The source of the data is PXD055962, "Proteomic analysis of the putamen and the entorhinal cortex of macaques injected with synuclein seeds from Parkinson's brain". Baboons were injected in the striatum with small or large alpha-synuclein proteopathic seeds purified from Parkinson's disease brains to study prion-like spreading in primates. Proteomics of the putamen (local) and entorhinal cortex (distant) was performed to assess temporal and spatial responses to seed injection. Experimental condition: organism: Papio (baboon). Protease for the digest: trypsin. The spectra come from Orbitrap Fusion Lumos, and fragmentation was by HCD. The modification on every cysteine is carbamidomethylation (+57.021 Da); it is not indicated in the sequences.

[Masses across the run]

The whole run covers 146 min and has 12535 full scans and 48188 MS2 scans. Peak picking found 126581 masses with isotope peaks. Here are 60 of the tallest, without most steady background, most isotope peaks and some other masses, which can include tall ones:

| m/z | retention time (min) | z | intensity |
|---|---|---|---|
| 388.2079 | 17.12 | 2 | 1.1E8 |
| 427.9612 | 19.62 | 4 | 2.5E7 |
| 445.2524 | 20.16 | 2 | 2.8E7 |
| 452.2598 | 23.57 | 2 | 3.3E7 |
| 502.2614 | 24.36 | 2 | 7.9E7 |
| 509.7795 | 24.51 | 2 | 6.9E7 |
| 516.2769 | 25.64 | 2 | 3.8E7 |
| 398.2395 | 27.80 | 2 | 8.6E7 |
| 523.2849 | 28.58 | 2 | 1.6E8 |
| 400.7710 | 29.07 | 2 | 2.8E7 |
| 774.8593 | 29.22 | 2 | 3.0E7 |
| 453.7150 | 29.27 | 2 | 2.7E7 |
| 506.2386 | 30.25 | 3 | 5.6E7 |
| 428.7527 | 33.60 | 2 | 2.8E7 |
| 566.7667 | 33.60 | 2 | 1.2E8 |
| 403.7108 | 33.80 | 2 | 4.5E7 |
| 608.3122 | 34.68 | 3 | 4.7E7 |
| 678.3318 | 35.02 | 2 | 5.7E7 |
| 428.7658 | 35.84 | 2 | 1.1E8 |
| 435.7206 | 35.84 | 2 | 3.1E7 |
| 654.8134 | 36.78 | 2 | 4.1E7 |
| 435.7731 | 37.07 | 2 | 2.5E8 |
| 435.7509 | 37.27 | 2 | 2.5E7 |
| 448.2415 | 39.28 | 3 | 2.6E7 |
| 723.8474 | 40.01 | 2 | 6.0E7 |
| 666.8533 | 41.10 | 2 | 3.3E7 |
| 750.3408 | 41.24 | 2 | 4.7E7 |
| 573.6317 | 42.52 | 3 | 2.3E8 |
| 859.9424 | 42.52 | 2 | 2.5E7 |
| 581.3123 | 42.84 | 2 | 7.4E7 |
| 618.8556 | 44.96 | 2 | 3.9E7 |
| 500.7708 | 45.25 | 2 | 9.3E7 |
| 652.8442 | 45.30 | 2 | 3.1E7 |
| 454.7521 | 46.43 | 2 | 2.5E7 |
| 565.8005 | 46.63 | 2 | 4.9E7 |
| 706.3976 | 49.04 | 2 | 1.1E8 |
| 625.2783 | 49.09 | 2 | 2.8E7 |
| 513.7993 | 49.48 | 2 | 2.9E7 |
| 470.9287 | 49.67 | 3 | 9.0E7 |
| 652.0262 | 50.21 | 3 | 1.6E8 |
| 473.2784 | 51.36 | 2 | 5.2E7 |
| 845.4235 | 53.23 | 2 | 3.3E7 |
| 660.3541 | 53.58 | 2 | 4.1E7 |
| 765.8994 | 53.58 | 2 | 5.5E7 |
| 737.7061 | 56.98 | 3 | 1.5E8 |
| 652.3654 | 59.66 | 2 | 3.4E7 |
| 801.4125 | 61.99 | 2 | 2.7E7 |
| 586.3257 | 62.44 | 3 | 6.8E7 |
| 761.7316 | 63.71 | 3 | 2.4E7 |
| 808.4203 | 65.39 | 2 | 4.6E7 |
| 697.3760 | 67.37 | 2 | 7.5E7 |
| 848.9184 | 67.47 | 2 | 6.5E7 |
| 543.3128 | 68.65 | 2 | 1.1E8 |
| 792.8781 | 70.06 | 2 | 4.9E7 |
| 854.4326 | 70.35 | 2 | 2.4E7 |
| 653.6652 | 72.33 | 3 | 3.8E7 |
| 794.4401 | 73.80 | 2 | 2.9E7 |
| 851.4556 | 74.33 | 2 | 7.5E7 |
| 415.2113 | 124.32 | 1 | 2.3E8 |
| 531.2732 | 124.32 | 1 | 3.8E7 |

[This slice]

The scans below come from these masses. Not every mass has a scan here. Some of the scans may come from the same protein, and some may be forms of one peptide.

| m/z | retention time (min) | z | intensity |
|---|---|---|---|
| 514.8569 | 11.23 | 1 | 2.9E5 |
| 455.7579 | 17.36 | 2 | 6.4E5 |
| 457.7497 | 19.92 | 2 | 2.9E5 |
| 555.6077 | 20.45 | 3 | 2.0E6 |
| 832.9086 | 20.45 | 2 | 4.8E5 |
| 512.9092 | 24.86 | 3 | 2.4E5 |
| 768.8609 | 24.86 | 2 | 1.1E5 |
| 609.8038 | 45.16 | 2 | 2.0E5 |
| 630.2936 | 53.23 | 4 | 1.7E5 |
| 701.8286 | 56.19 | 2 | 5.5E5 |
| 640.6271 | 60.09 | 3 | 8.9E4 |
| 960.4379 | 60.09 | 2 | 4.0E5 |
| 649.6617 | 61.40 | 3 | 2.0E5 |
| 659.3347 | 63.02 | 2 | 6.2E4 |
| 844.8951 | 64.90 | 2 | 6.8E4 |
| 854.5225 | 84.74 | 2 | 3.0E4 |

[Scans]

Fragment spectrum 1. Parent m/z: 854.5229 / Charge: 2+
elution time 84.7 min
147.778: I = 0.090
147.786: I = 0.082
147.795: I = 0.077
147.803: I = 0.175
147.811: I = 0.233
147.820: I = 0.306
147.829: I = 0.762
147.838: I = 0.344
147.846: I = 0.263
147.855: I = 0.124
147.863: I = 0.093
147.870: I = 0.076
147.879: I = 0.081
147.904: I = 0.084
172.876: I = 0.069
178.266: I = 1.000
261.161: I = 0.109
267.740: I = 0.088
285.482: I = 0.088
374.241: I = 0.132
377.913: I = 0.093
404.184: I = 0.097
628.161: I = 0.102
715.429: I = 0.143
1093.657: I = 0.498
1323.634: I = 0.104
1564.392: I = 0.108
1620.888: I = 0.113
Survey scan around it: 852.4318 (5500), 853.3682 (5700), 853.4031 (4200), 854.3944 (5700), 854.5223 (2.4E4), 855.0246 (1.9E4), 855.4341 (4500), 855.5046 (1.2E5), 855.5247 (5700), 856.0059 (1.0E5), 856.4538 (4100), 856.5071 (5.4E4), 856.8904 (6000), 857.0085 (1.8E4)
Identified fragments:
715.429: y7
1093.657: y11
261.161: b2 +LF
374.241: b3 +L
Candidates, best first: {"LFLLQPPLAPSGLTLK": "very likely, 90%"}
From: Rhomboid domain-containing protein 2 (RHBDD2, A0A096MVK2, Papio anubis)

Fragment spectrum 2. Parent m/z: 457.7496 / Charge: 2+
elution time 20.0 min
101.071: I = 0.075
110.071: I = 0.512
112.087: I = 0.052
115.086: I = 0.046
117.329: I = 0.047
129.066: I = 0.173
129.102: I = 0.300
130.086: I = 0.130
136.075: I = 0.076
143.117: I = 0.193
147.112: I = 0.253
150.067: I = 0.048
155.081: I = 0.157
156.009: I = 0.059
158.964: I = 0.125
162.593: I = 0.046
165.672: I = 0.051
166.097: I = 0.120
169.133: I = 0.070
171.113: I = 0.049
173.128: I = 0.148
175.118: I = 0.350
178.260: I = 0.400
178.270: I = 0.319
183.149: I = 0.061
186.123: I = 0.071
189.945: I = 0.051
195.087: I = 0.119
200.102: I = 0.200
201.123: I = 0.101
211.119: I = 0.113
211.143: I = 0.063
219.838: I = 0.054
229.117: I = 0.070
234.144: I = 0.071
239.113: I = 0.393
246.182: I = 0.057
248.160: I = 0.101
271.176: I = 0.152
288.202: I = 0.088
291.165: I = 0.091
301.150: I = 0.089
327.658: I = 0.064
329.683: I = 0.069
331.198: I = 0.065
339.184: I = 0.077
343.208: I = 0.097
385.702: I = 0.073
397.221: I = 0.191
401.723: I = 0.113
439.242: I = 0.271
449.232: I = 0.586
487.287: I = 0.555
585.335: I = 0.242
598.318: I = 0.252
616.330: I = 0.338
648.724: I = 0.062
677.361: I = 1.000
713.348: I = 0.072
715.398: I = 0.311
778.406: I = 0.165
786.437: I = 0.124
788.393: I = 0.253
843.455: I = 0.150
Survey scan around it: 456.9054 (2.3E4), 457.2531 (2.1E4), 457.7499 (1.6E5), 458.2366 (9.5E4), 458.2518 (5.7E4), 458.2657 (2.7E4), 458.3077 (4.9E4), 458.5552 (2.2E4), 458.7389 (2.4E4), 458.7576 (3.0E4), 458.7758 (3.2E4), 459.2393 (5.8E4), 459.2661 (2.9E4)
Identified fragments:
147.112: y1 +K
234.144: y2 +S
291.165: y3 +G
487.287: y5 +PV
616.330: y6 +E
715.398: y7 +V
786.437: y8 +A
843.455: y9 +G
129.066: b2 +AG
200.102: b3 +A
129.102: y1-H2O
130.086: y1-NH3
598.318: y6-H2O
101.071: a2
449.232: precursor-NH3++
Candidates, best first: {"AGAVEPVGSK": "near certain, 99%"}
From: D-beta-hydroxybutyrate dehydrogenase, mitochondrial (A0A096MWH2, Papio anubis)

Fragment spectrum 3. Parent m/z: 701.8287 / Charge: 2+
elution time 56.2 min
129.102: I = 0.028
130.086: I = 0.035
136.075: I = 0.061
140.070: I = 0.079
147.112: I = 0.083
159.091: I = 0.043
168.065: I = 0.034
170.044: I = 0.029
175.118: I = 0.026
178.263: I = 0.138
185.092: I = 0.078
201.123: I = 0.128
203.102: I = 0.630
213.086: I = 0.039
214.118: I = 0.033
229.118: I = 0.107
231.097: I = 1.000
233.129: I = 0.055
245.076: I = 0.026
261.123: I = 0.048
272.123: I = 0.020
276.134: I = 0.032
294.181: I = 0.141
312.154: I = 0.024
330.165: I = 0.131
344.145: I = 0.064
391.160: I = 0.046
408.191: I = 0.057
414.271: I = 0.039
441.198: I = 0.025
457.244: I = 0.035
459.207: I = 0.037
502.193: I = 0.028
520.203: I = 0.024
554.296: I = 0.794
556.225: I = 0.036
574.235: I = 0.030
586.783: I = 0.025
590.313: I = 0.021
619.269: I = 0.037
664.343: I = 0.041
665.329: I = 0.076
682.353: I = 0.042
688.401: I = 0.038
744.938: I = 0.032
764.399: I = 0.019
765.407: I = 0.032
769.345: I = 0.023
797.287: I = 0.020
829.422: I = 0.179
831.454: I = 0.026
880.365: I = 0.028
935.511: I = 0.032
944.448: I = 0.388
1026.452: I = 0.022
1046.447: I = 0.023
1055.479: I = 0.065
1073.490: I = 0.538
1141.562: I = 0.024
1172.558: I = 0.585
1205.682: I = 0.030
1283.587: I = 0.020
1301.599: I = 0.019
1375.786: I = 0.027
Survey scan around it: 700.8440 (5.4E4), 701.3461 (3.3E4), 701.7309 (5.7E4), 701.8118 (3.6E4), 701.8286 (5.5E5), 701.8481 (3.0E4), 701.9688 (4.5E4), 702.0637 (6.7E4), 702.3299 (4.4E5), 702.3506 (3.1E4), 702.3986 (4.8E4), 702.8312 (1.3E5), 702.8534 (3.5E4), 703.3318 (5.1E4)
Identified fragments:
147.112: y1 +K
294.181: y2 +F
457.244: y3 +Y
554.296: y4 +P
682.353: y5 +Q
829.422: y6 +F
944.448: y7 +D
1073.490: y8 +E
1172.558: y9 +V
586.783: y9++
1301.599: y10 +E
231.097: b2 +TE
330.165: b3 +V
459.207: b4 +E
574.235: b5 +D
129.102: y1-H2O
130.086: y1-NH3
665.329: y5-NH3
1055.479: y8-H2O
1283.587: y10-H2O
213.086: b2-H2O
312.154: b3-H2O
441.198: b4-H2O
556.225: b5-H2O
203.102: a2
201.123: internal-EV-CO
229.118: internal-EV
233.129: internal-PY-CO
245.076: internal-ED
261.123: internal-PY
276.134: internal-FQ
344.145: internal-VED
391.160: internal-DFQ
408.191: internal-PYF
520.203: internal-EDFQ
136.075: imm(Y)
Candidates, best first: {"TEVEDFQPYFK": "near certain, 99%"}
From: Peroxiredoxin-like 2A (PRXL2A, A0A096P4F7, Papio anubis)

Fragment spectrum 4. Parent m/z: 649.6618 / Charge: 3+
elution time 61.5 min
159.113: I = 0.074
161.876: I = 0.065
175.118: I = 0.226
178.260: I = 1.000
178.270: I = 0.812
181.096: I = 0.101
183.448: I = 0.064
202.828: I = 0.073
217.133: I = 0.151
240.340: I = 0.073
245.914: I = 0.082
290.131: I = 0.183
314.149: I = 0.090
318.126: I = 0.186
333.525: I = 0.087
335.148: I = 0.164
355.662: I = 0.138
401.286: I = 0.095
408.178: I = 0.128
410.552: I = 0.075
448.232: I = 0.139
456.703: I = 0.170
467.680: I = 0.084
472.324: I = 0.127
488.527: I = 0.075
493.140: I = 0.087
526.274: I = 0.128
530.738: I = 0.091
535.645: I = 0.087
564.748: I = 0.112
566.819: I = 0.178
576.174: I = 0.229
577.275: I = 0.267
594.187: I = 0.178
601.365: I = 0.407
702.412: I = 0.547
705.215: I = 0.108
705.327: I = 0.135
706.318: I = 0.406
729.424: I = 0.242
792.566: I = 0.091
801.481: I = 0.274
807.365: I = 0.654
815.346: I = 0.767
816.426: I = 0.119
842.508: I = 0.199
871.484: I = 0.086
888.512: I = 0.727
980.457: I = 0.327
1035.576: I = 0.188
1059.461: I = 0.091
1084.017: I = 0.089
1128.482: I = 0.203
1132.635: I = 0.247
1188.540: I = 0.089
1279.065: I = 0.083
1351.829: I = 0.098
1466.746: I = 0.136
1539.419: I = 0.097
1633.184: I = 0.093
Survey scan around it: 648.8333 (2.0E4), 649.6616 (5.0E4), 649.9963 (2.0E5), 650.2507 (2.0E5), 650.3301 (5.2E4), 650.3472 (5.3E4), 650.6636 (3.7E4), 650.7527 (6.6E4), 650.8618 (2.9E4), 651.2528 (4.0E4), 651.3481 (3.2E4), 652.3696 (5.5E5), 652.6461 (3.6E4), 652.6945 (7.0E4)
Identified fragments: -
Candidates, best first: unidentified

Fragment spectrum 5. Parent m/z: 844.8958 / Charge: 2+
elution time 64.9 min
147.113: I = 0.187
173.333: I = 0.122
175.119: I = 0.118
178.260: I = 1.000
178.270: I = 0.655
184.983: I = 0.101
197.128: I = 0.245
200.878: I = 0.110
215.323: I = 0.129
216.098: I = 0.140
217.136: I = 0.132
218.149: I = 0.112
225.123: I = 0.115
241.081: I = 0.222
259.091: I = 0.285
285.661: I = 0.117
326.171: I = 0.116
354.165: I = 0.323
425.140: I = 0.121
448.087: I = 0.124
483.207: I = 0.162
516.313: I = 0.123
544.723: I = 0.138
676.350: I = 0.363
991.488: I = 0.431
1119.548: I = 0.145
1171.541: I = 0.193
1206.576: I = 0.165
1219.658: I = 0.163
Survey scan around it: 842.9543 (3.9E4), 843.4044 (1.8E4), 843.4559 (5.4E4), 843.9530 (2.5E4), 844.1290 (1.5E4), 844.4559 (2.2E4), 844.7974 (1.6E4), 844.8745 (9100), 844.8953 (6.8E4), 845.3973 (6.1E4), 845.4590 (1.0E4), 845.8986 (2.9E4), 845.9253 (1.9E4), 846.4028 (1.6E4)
Identified fragments:
147.113: y1 +K
218.149: y2 +A
676.350: y6
991.488: y9 +DSL
1119.548: y10 +Q
1206.576: y11 +S
225.123: b2 +(pyro)-QL
354.165: b3 +E
483.207: b4 +E
197.128: a2
326.171: a3
Candidates, best first: {"(pyro)-QLEESQDSLSEELAK": "near certain, 99%"}
From: Kinesin-like protein (KIF5C, A0A2I3MTQ7, Papio anubis)

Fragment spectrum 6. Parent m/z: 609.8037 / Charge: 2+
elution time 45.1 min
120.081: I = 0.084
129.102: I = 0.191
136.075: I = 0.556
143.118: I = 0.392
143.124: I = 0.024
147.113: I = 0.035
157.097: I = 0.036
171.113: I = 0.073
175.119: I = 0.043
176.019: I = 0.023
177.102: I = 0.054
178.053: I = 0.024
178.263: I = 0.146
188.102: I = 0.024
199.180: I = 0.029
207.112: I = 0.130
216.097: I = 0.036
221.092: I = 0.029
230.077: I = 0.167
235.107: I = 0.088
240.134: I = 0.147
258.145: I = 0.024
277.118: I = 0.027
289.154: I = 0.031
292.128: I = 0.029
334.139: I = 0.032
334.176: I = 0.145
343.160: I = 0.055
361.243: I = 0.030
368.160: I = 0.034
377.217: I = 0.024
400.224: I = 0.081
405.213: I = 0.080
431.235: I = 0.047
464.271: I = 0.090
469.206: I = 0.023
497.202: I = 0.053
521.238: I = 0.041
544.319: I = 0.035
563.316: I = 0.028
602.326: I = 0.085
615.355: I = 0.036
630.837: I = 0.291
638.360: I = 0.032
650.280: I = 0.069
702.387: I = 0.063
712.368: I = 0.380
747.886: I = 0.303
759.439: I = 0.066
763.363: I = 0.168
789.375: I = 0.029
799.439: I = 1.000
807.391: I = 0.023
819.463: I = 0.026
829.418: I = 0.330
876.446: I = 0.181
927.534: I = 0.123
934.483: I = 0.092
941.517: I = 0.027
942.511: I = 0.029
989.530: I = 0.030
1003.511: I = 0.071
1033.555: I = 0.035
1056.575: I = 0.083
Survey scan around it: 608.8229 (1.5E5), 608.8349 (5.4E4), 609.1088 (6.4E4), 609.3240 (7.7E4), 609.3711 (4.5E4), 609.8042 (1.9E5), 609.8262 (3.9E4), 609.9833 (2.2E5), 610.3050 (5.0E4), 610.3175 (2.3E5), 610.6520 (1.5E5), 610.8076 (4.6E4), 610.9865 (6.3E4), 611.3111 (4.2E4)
Identified fragments:
147.113: y1 +K
521.238: y4 +CE(me)A
650.280: y5 +E
763.363: y6 +I
876.446: y7 +L
989.530: y8 +I
230.077: b2 +DN
343.160: b3 +I
129.102: y1-H2O
Candidates, best first: {"DNILIECE(me)AK": "toss-up, 40%", "other": "toss-up, 60%"}
From: Neurofascin (NFASC, A0A096N2T9, Papio anubis), if the peptide is right

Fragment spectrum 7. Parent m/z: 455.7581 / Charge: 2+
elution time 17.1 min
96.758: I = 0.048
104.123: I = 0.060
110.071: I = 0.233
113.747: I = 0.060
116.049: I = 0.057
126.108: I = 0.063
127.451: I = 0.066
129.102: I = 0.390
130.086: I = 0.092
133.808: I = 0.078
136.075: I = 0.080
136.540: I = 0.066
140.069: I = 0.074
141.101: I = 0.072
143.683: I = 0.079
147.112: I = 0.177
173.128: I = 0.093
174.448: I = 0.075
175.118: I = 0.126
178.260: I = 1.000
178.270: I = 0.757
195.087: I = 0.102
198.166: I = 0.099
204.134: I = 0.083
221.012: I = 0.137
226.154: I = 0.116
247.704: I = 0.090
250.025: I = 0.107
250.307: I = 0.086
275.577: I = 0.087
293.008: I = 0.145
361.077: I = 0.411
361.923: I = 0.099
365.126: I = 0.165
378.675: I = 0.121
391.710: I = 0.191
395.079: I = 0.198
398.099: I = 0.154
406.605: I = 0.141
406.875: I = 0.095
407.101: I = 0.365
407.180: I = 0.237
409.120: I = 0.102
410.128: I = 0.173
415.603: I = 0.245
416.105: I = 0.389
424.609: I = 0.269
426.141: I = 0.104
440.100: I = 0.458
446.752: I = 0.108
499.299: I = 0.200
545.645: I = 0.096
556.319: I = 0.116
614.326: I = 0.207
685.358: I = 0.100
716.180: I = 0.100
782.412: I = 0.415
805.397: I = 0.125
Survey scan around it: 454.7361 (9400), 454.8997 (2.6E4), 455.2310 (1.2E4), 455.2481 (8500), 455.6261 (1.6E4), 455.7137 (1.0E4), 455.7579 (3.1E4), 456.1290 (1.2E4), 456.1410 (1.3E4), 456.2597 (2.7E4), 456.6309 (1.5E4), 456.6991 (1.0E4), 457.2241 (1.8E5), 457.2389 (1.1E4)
Identified fragments:
175.118: y1 +R
499.299: y4 +IPN
614.326: y5 +D
685.358: y6 +A
782.412: y7 +P
391.710: y7++
226.154: b2 +KP
446.752: precursor-H2O++
Candidates, best first: {"KPADIPNR": "very likely, 90%"}
From: E3 ubiquitin-protein ligase NEDD4-like (NEDD4L, A0A2I3MRI5, Papio anubis)

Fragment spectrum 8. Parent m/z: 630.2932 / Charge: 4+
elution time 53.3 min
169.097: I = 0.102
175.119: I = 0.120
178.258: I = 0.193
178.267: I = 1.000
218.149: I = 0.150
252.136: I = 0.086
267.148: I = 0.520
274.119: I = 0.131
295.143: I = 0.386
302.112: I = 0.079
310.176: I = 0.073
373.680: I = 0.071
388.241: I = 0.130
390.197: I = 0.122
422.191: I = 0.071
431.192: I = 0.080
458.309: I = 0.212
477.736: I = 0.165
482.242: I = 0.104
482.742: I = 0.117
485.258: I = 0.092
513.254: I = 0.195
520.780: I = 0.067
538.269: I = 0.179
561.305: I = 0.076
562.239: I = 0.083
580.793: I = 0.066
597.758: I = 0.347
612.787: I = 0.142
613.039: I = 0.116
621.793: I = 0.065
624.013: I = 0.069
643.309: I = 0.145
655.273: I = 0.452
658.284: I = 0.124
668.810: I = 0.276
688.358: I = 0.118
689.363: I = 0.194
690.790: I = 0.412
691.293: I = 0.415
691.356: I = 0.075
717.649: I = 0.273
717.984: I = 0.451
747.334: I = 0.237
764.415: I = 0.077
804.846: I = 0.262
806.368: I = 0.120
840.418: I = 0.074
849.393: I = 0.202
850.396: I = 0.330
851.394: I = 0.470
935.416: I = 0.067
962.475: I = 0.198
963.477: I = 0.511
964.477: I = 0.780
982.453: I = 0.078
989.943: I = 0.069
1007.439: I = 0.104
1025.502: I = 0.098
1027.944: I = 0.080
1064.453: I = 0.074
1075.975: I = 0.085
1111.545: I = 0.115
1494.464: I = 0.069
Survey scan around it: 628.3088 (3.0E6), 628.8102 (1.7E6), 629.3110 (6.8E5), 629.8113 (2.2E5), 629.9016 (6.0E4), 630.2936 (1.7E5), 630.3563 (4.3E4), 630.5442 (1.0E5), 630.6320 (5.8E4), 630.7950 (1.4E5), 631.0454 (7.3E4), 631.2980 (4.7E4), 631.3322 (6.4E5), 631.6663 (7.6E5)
Identified fragments:
175.119: y1 +R
388.241: y3 +GR
252.136: y4++ +N(deam)
373.680: y6++ +QD
431.192: y7++ +D
562.239: y9++ +FD
597.758: y10++ +A
655.273: y11++ +D
690.790: y12++ +A
747.334: y13++ +L
804.846: y14++ +D
1075.975: y20++
717.649: y20+++
169.097: b2 +AP
1025.502: b11
513.254: b11++
485.258: y4-H2O
422.191: y7-H2O++
689.363: b8-NH3
691.293: y12++ isotope
717.984: y20+++ isotope
Candidates, best first: {"APAKPPGSGFDLADAFDDQDN(deam)GRR": "near certain, 98%"}
From: CD99 antigen-like protein 2 (CD99L2, A0A8I5MV18, Papio anubis)

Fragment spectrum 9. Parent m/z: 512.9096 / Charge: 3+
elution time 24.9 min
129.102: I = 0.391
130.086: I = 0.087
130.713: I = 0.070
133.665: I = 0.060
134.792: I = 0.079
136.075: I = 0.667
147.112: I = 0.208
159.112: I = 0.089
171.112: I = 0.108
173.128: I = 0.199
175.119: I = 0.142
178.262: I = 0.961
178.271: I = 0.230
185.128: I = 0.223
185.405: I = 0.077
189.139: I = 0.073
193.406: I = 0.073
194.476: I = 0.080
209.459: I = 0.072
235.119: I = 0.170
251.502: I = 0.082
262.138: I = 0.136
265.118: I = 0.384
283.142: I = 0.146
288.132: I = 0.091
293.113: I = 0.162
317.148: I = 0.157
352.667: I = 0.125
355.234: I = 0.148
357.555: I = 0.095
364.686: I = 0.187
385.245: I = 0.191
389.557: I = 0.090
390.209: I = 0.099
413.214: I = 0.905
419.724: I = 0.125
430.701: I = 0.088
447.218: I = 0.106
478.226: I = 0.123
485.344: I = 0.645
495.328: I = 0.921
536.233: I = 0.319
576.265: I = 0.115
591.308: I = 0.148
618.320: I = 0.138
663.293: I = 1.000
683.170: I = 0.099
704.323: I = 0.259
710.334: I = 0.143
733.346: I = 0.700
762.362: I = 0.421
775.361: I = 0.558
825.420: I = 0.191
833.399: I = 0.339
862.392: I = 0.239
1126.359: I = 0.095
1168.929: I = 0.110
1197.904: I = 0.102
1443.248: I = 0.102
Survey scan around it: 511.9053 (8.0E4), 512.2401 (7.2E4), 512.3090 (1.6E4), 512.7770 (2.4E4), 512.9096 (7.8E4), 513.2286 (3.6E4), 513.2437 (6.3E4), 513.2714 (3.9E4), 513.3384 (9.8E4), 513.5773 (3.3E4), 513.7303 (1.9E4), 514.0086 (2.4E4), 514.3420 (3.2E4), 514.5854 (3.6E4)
Identified fragments:
147.112: y1 +K
262.138: y2 +D
447.218: y4 +QG
576.265: y5 +E
663.293: y6 +S
762.362: y7 +V
833.399: y8 +A
536.233: b4
317.148: b5++ +P
704.323: b6 +A
352.667: b6++
775.361: b7 +A
129.102: y1-H2O
130.086: y1-NH3
136.075: imm(Y)
Candidates, best first: {"DKYEPAAVSEQGDK": "near certain, 99%"}
From: Sodium/potassium-transporting ATPase subunit alpha (ATP1A1, A0A2I3LI24, Papio anubis)

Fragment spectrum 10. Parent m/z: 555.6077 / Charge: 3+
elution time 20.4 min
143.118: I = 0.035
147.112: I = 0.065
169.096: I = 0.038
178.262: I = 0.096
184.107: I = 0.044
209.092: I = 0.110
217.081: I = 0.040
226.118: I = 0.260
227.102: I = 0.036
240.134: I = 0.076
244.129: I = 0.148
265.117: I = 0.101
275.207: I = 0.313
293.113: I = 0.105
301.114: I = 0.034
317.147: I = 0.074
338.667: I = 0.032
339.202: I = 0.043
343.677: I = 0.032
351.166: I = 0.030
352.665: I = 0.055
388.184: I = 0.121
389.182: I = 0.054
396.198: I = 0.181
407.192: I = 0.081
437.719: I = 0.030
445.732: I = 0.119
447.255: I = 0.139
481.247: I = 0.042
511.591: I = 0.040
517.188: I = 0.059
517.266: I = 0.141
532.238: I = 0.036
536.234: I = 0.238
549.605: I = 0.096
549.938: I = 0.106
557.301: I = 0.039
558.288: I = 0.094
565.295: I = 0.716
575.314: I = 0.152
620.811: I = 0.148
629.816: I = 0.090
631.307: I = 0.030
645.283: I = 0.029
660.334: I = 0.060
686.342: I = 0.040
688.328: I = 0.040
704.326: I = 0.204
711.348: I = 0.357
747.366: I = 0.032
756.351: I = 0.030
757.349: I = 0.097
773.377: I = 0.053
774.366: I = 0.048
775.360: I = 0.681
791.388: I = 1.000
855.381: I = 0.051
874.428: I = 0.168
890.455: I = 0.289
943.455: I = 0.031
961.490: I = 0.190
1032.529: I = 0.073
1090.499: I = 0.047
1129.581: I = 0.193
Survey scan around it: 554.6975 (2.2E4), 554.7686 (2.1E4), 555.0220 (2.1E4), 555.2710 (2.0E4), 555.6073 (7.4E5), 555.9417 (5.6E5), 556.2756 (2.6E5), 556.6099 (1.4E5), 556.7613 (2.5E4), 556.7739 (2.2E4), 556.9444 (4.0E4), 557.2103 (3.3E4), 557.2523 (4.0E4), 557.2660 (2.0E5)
Relative to scan 9, the neutral mass is about 128.09 Da heavier. Recurring here: that scan's b4, b5++, b6, b6++, b7 and y1. Moved by the same mass: scan 9's y4 to 575.314 (y5 here), y6 to 791.388 (y7 here), y7 to 890.455 (y8 here), y8 to 961.490 (y9 here).
Identified fragments:
147.112: y1 +K
275.207: y2 +K
447.255: y4 +GD
575.314: y5 +Q
791.388: y7 +SE
396.198: y7++
890.455: y8 +V
445.732: y8++
961.490: y9 +A
481.247: y9++
1032.529: y10 +A
1129.581: y11 +P
565.295: y11++
629.816: y12++ +E
711.348: y13++ +Y
517.266: y14+++ +K
244.129: b2 +DK
407.192: b3 +Y
536.234: b4 +E
317.147: b5++ +P
704.326: b6 +A
352.665: b6++
775.360: b7 +A
388.184: b7++
874.428: b8 +V
437.719: b8++
1090.499: b10 +SE
557.301: y5-H2O
558.288: y5-NH3
686.342: y6-H2O
343.677: y6-H2O++
773.377: y7-H2O
774.366: y7-NH3
620.811: y12-H2O++
226.118: b2-H2O
227.102: b2-NH3
389.182: b3-H2O
757.349: b7-H2O
943.455: b9-H2O
747.366: a7
549.605: precursor-H2O+++
549.938: precursor-NH3+++
169.096: internal-PA
217.081: internal-SE
240.134: internal-PAA
265.117: internal-YE-CO
293.113: internal-YE
301.114: internal-QGD
339.202: internal-PAAV
Candidates, best first: {"DKYEPAAVSEQGDKK": "near certain, 99%"}
From: Sodium/potassium-transporting ATPase subunit alpha (ATP1A1, A0A2I3LI24, Papio anubis)

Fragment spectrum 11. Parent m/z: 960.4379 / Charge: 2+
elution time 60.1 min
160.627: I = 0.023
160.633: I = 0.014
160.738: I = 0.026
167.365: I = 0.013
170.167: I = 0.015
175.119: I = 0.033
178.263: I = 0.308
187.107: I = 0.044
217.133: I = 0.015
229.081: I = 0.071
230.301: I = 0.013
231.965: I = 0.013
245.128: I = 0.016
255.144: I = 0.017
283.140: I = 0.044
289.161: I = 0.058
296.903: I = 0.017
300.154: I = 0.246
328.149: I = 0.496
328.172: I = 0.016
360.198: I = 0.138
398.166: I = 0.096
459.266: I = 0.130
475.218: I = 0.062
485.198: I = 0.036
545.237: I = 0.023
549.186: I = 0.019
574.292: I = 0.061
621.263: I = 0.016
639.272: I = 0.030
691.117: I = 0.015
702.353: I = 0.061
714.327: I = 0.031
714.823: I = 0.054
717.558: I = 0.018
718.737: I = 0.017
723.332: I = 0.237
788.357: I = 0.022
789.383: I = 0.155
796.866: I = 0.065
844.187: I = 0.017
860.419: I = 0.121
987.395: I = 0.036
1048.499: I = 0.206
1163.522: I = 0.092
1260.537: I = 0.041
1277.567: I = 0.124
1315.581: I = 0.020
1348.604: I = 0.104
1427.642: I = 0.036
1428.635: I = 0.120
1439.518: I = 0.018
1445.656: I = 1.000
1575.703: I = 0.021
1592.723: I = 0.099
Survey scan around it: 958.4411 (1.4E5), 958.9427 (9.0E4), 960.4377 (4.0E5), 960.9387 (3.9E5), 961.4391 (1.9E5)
Identified fragments:
175.119: y1 +R
289.161: y2 +N
360.198: y3 +A
459.266: y4 +V
574.292: y5 +D
702.353: y6 +Q
789.383: y7 +S
860.419: y8 +A
1048.499: y10 +ST
1163.522: y11 +D
1277.567: y12 +N
1348.604: y13 +A
1445.656: y14 +P
723.332: y14++
1592.723: y15 +F
796.866: y15++
229.081: b2 +(ac)-AD
328.149: b3 +V
475.218: b4 +F
1260.537: y12-NH3
1427.642: y14-H2O
1428.635: y14-NH3
714.327: y14-H2O++
714.823: y14-NH3++
1575.703: y15-NH3
788.357: y15-NH3++
300.154: a3
217.133: internal-FP-CO
245.128: internal-FP
283.140: internal-PAN
398.166: internal-PAND
485.198: internal-PANDS
Candidates, best first: {"(ac)-ADVFPANDSTASQDVANR": "near certain, 99%"}
From: Protein kinase C (PRKCA, A0A096NTX9, Papio anubis)

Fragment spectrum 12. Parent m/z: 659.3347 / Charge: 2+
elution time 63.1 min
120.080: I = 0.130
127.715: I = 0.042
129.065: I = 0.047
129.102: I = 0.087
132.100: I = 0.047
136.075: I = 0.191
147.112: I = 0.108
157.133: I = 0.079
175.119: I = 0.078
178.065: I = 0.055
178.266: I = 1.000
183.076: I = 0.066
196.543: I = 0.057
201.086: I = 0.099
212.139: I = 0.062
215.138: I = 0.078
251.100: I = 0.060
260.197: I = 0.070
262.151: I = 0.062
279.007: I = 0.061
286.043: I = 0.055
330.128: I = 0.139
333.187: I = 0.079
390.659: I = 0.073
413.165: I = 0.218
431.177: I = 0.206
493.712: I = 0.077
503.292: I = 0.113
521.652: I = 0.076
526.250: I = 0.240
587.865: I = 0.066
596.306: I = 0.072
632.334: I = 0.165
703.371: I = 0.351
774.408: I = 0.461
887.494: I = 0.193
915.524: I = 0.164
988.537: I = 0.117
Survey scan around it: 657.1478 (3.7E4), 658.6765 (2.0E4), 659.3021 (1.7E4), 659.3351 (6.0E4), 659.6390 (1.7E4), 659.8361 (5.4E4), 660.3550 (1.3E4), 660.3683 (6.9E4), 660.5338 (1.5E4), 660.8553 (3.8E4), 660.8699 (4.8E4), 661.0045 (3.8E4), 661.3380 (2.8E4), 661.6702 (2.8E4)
Identified fragments:
175.119: y1 +R
262.151: y2 +S
333.187: y3 +A
503.292: y5 +AV
632.334: y6 +E
703.371: y7 +A
774.408: y8 +A
887.494: y9 +L
988.537: y10 +T
201.086: b2 +(ac)-SA
330.128: b3 +E
431.177: b4 +T
183.076: b2-H2O
413.165: b4-H2O
526.250: b5-H2O
215.138: internal-TL
Candidates, best first: {"(ac)-SAETLAAEAVASR": "near certain, 99%"}
From: threonine--tRNA ligase (TARS3, A0A096NNG8, Papio anubis)

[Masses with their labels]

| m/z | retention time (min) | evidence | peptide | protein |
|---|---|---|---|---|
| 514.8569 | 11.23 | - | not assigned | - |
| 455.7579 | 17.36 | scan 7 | KPADIPNR | NEDD4L |
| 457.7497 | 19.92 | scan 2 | AGAVEPVGSK | D-beta-hydroxybutyrate dehydrogenase, mitochondrial (A0A096MWH2) |
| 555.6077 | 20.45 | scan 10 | DKYEPAAVSEQGDKK | ATP1A1 |
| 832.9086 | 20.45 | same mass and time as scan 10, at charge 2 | DKYEPAAVSEQGDKK | ATP1A1 |
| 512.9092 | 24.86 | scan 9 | DKYEPAAVSEQGDK | ATP1A1 |
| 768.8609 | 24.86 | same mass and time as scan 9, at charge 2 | DKYEPAAVSEQGDK | ATP1A1 |
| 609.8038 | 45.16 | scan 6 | DNILIECE(me)AK (only a guess) | NFASC, if the peptide is right |
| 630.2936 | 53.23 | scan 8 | APAKPPGSGFDLADAFDDQDN(deam)GRR | CD99L2 |
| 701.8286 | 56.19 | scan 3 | TEVEDFQPYFK | PRXL2A |
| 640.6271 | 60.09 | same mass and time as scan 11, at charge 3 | (ac)-ADVFPANDSTASQDVANR | PRKCA |
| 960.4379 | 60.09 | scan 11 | (ac)-ADVFPANDSTASQDVANR | PRKCA |
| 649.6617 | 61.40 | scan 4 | not assigned | - |
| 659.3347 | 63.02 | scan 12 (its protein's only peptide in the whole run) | (ac)-SAETLAAEAVASR | TARS3 (rests on one peptide) |
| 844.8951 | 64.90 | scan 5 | (pyro)-QLEESQDSLSEELAK | KIF5C |
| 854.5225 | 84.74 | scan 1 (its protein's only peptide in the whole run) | LFLLQPPLAPSGLTLK | RHBDD2 (rests on one peptide) |

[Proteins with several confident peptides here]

- Scans 9 and 10: 2 peptides of Sodium/potassium-transporting ATPase subunit alpha (ATP1A1, A0A2I3LI24, Papio anubis). These scans cover residues 39-53 of its 1054 residues.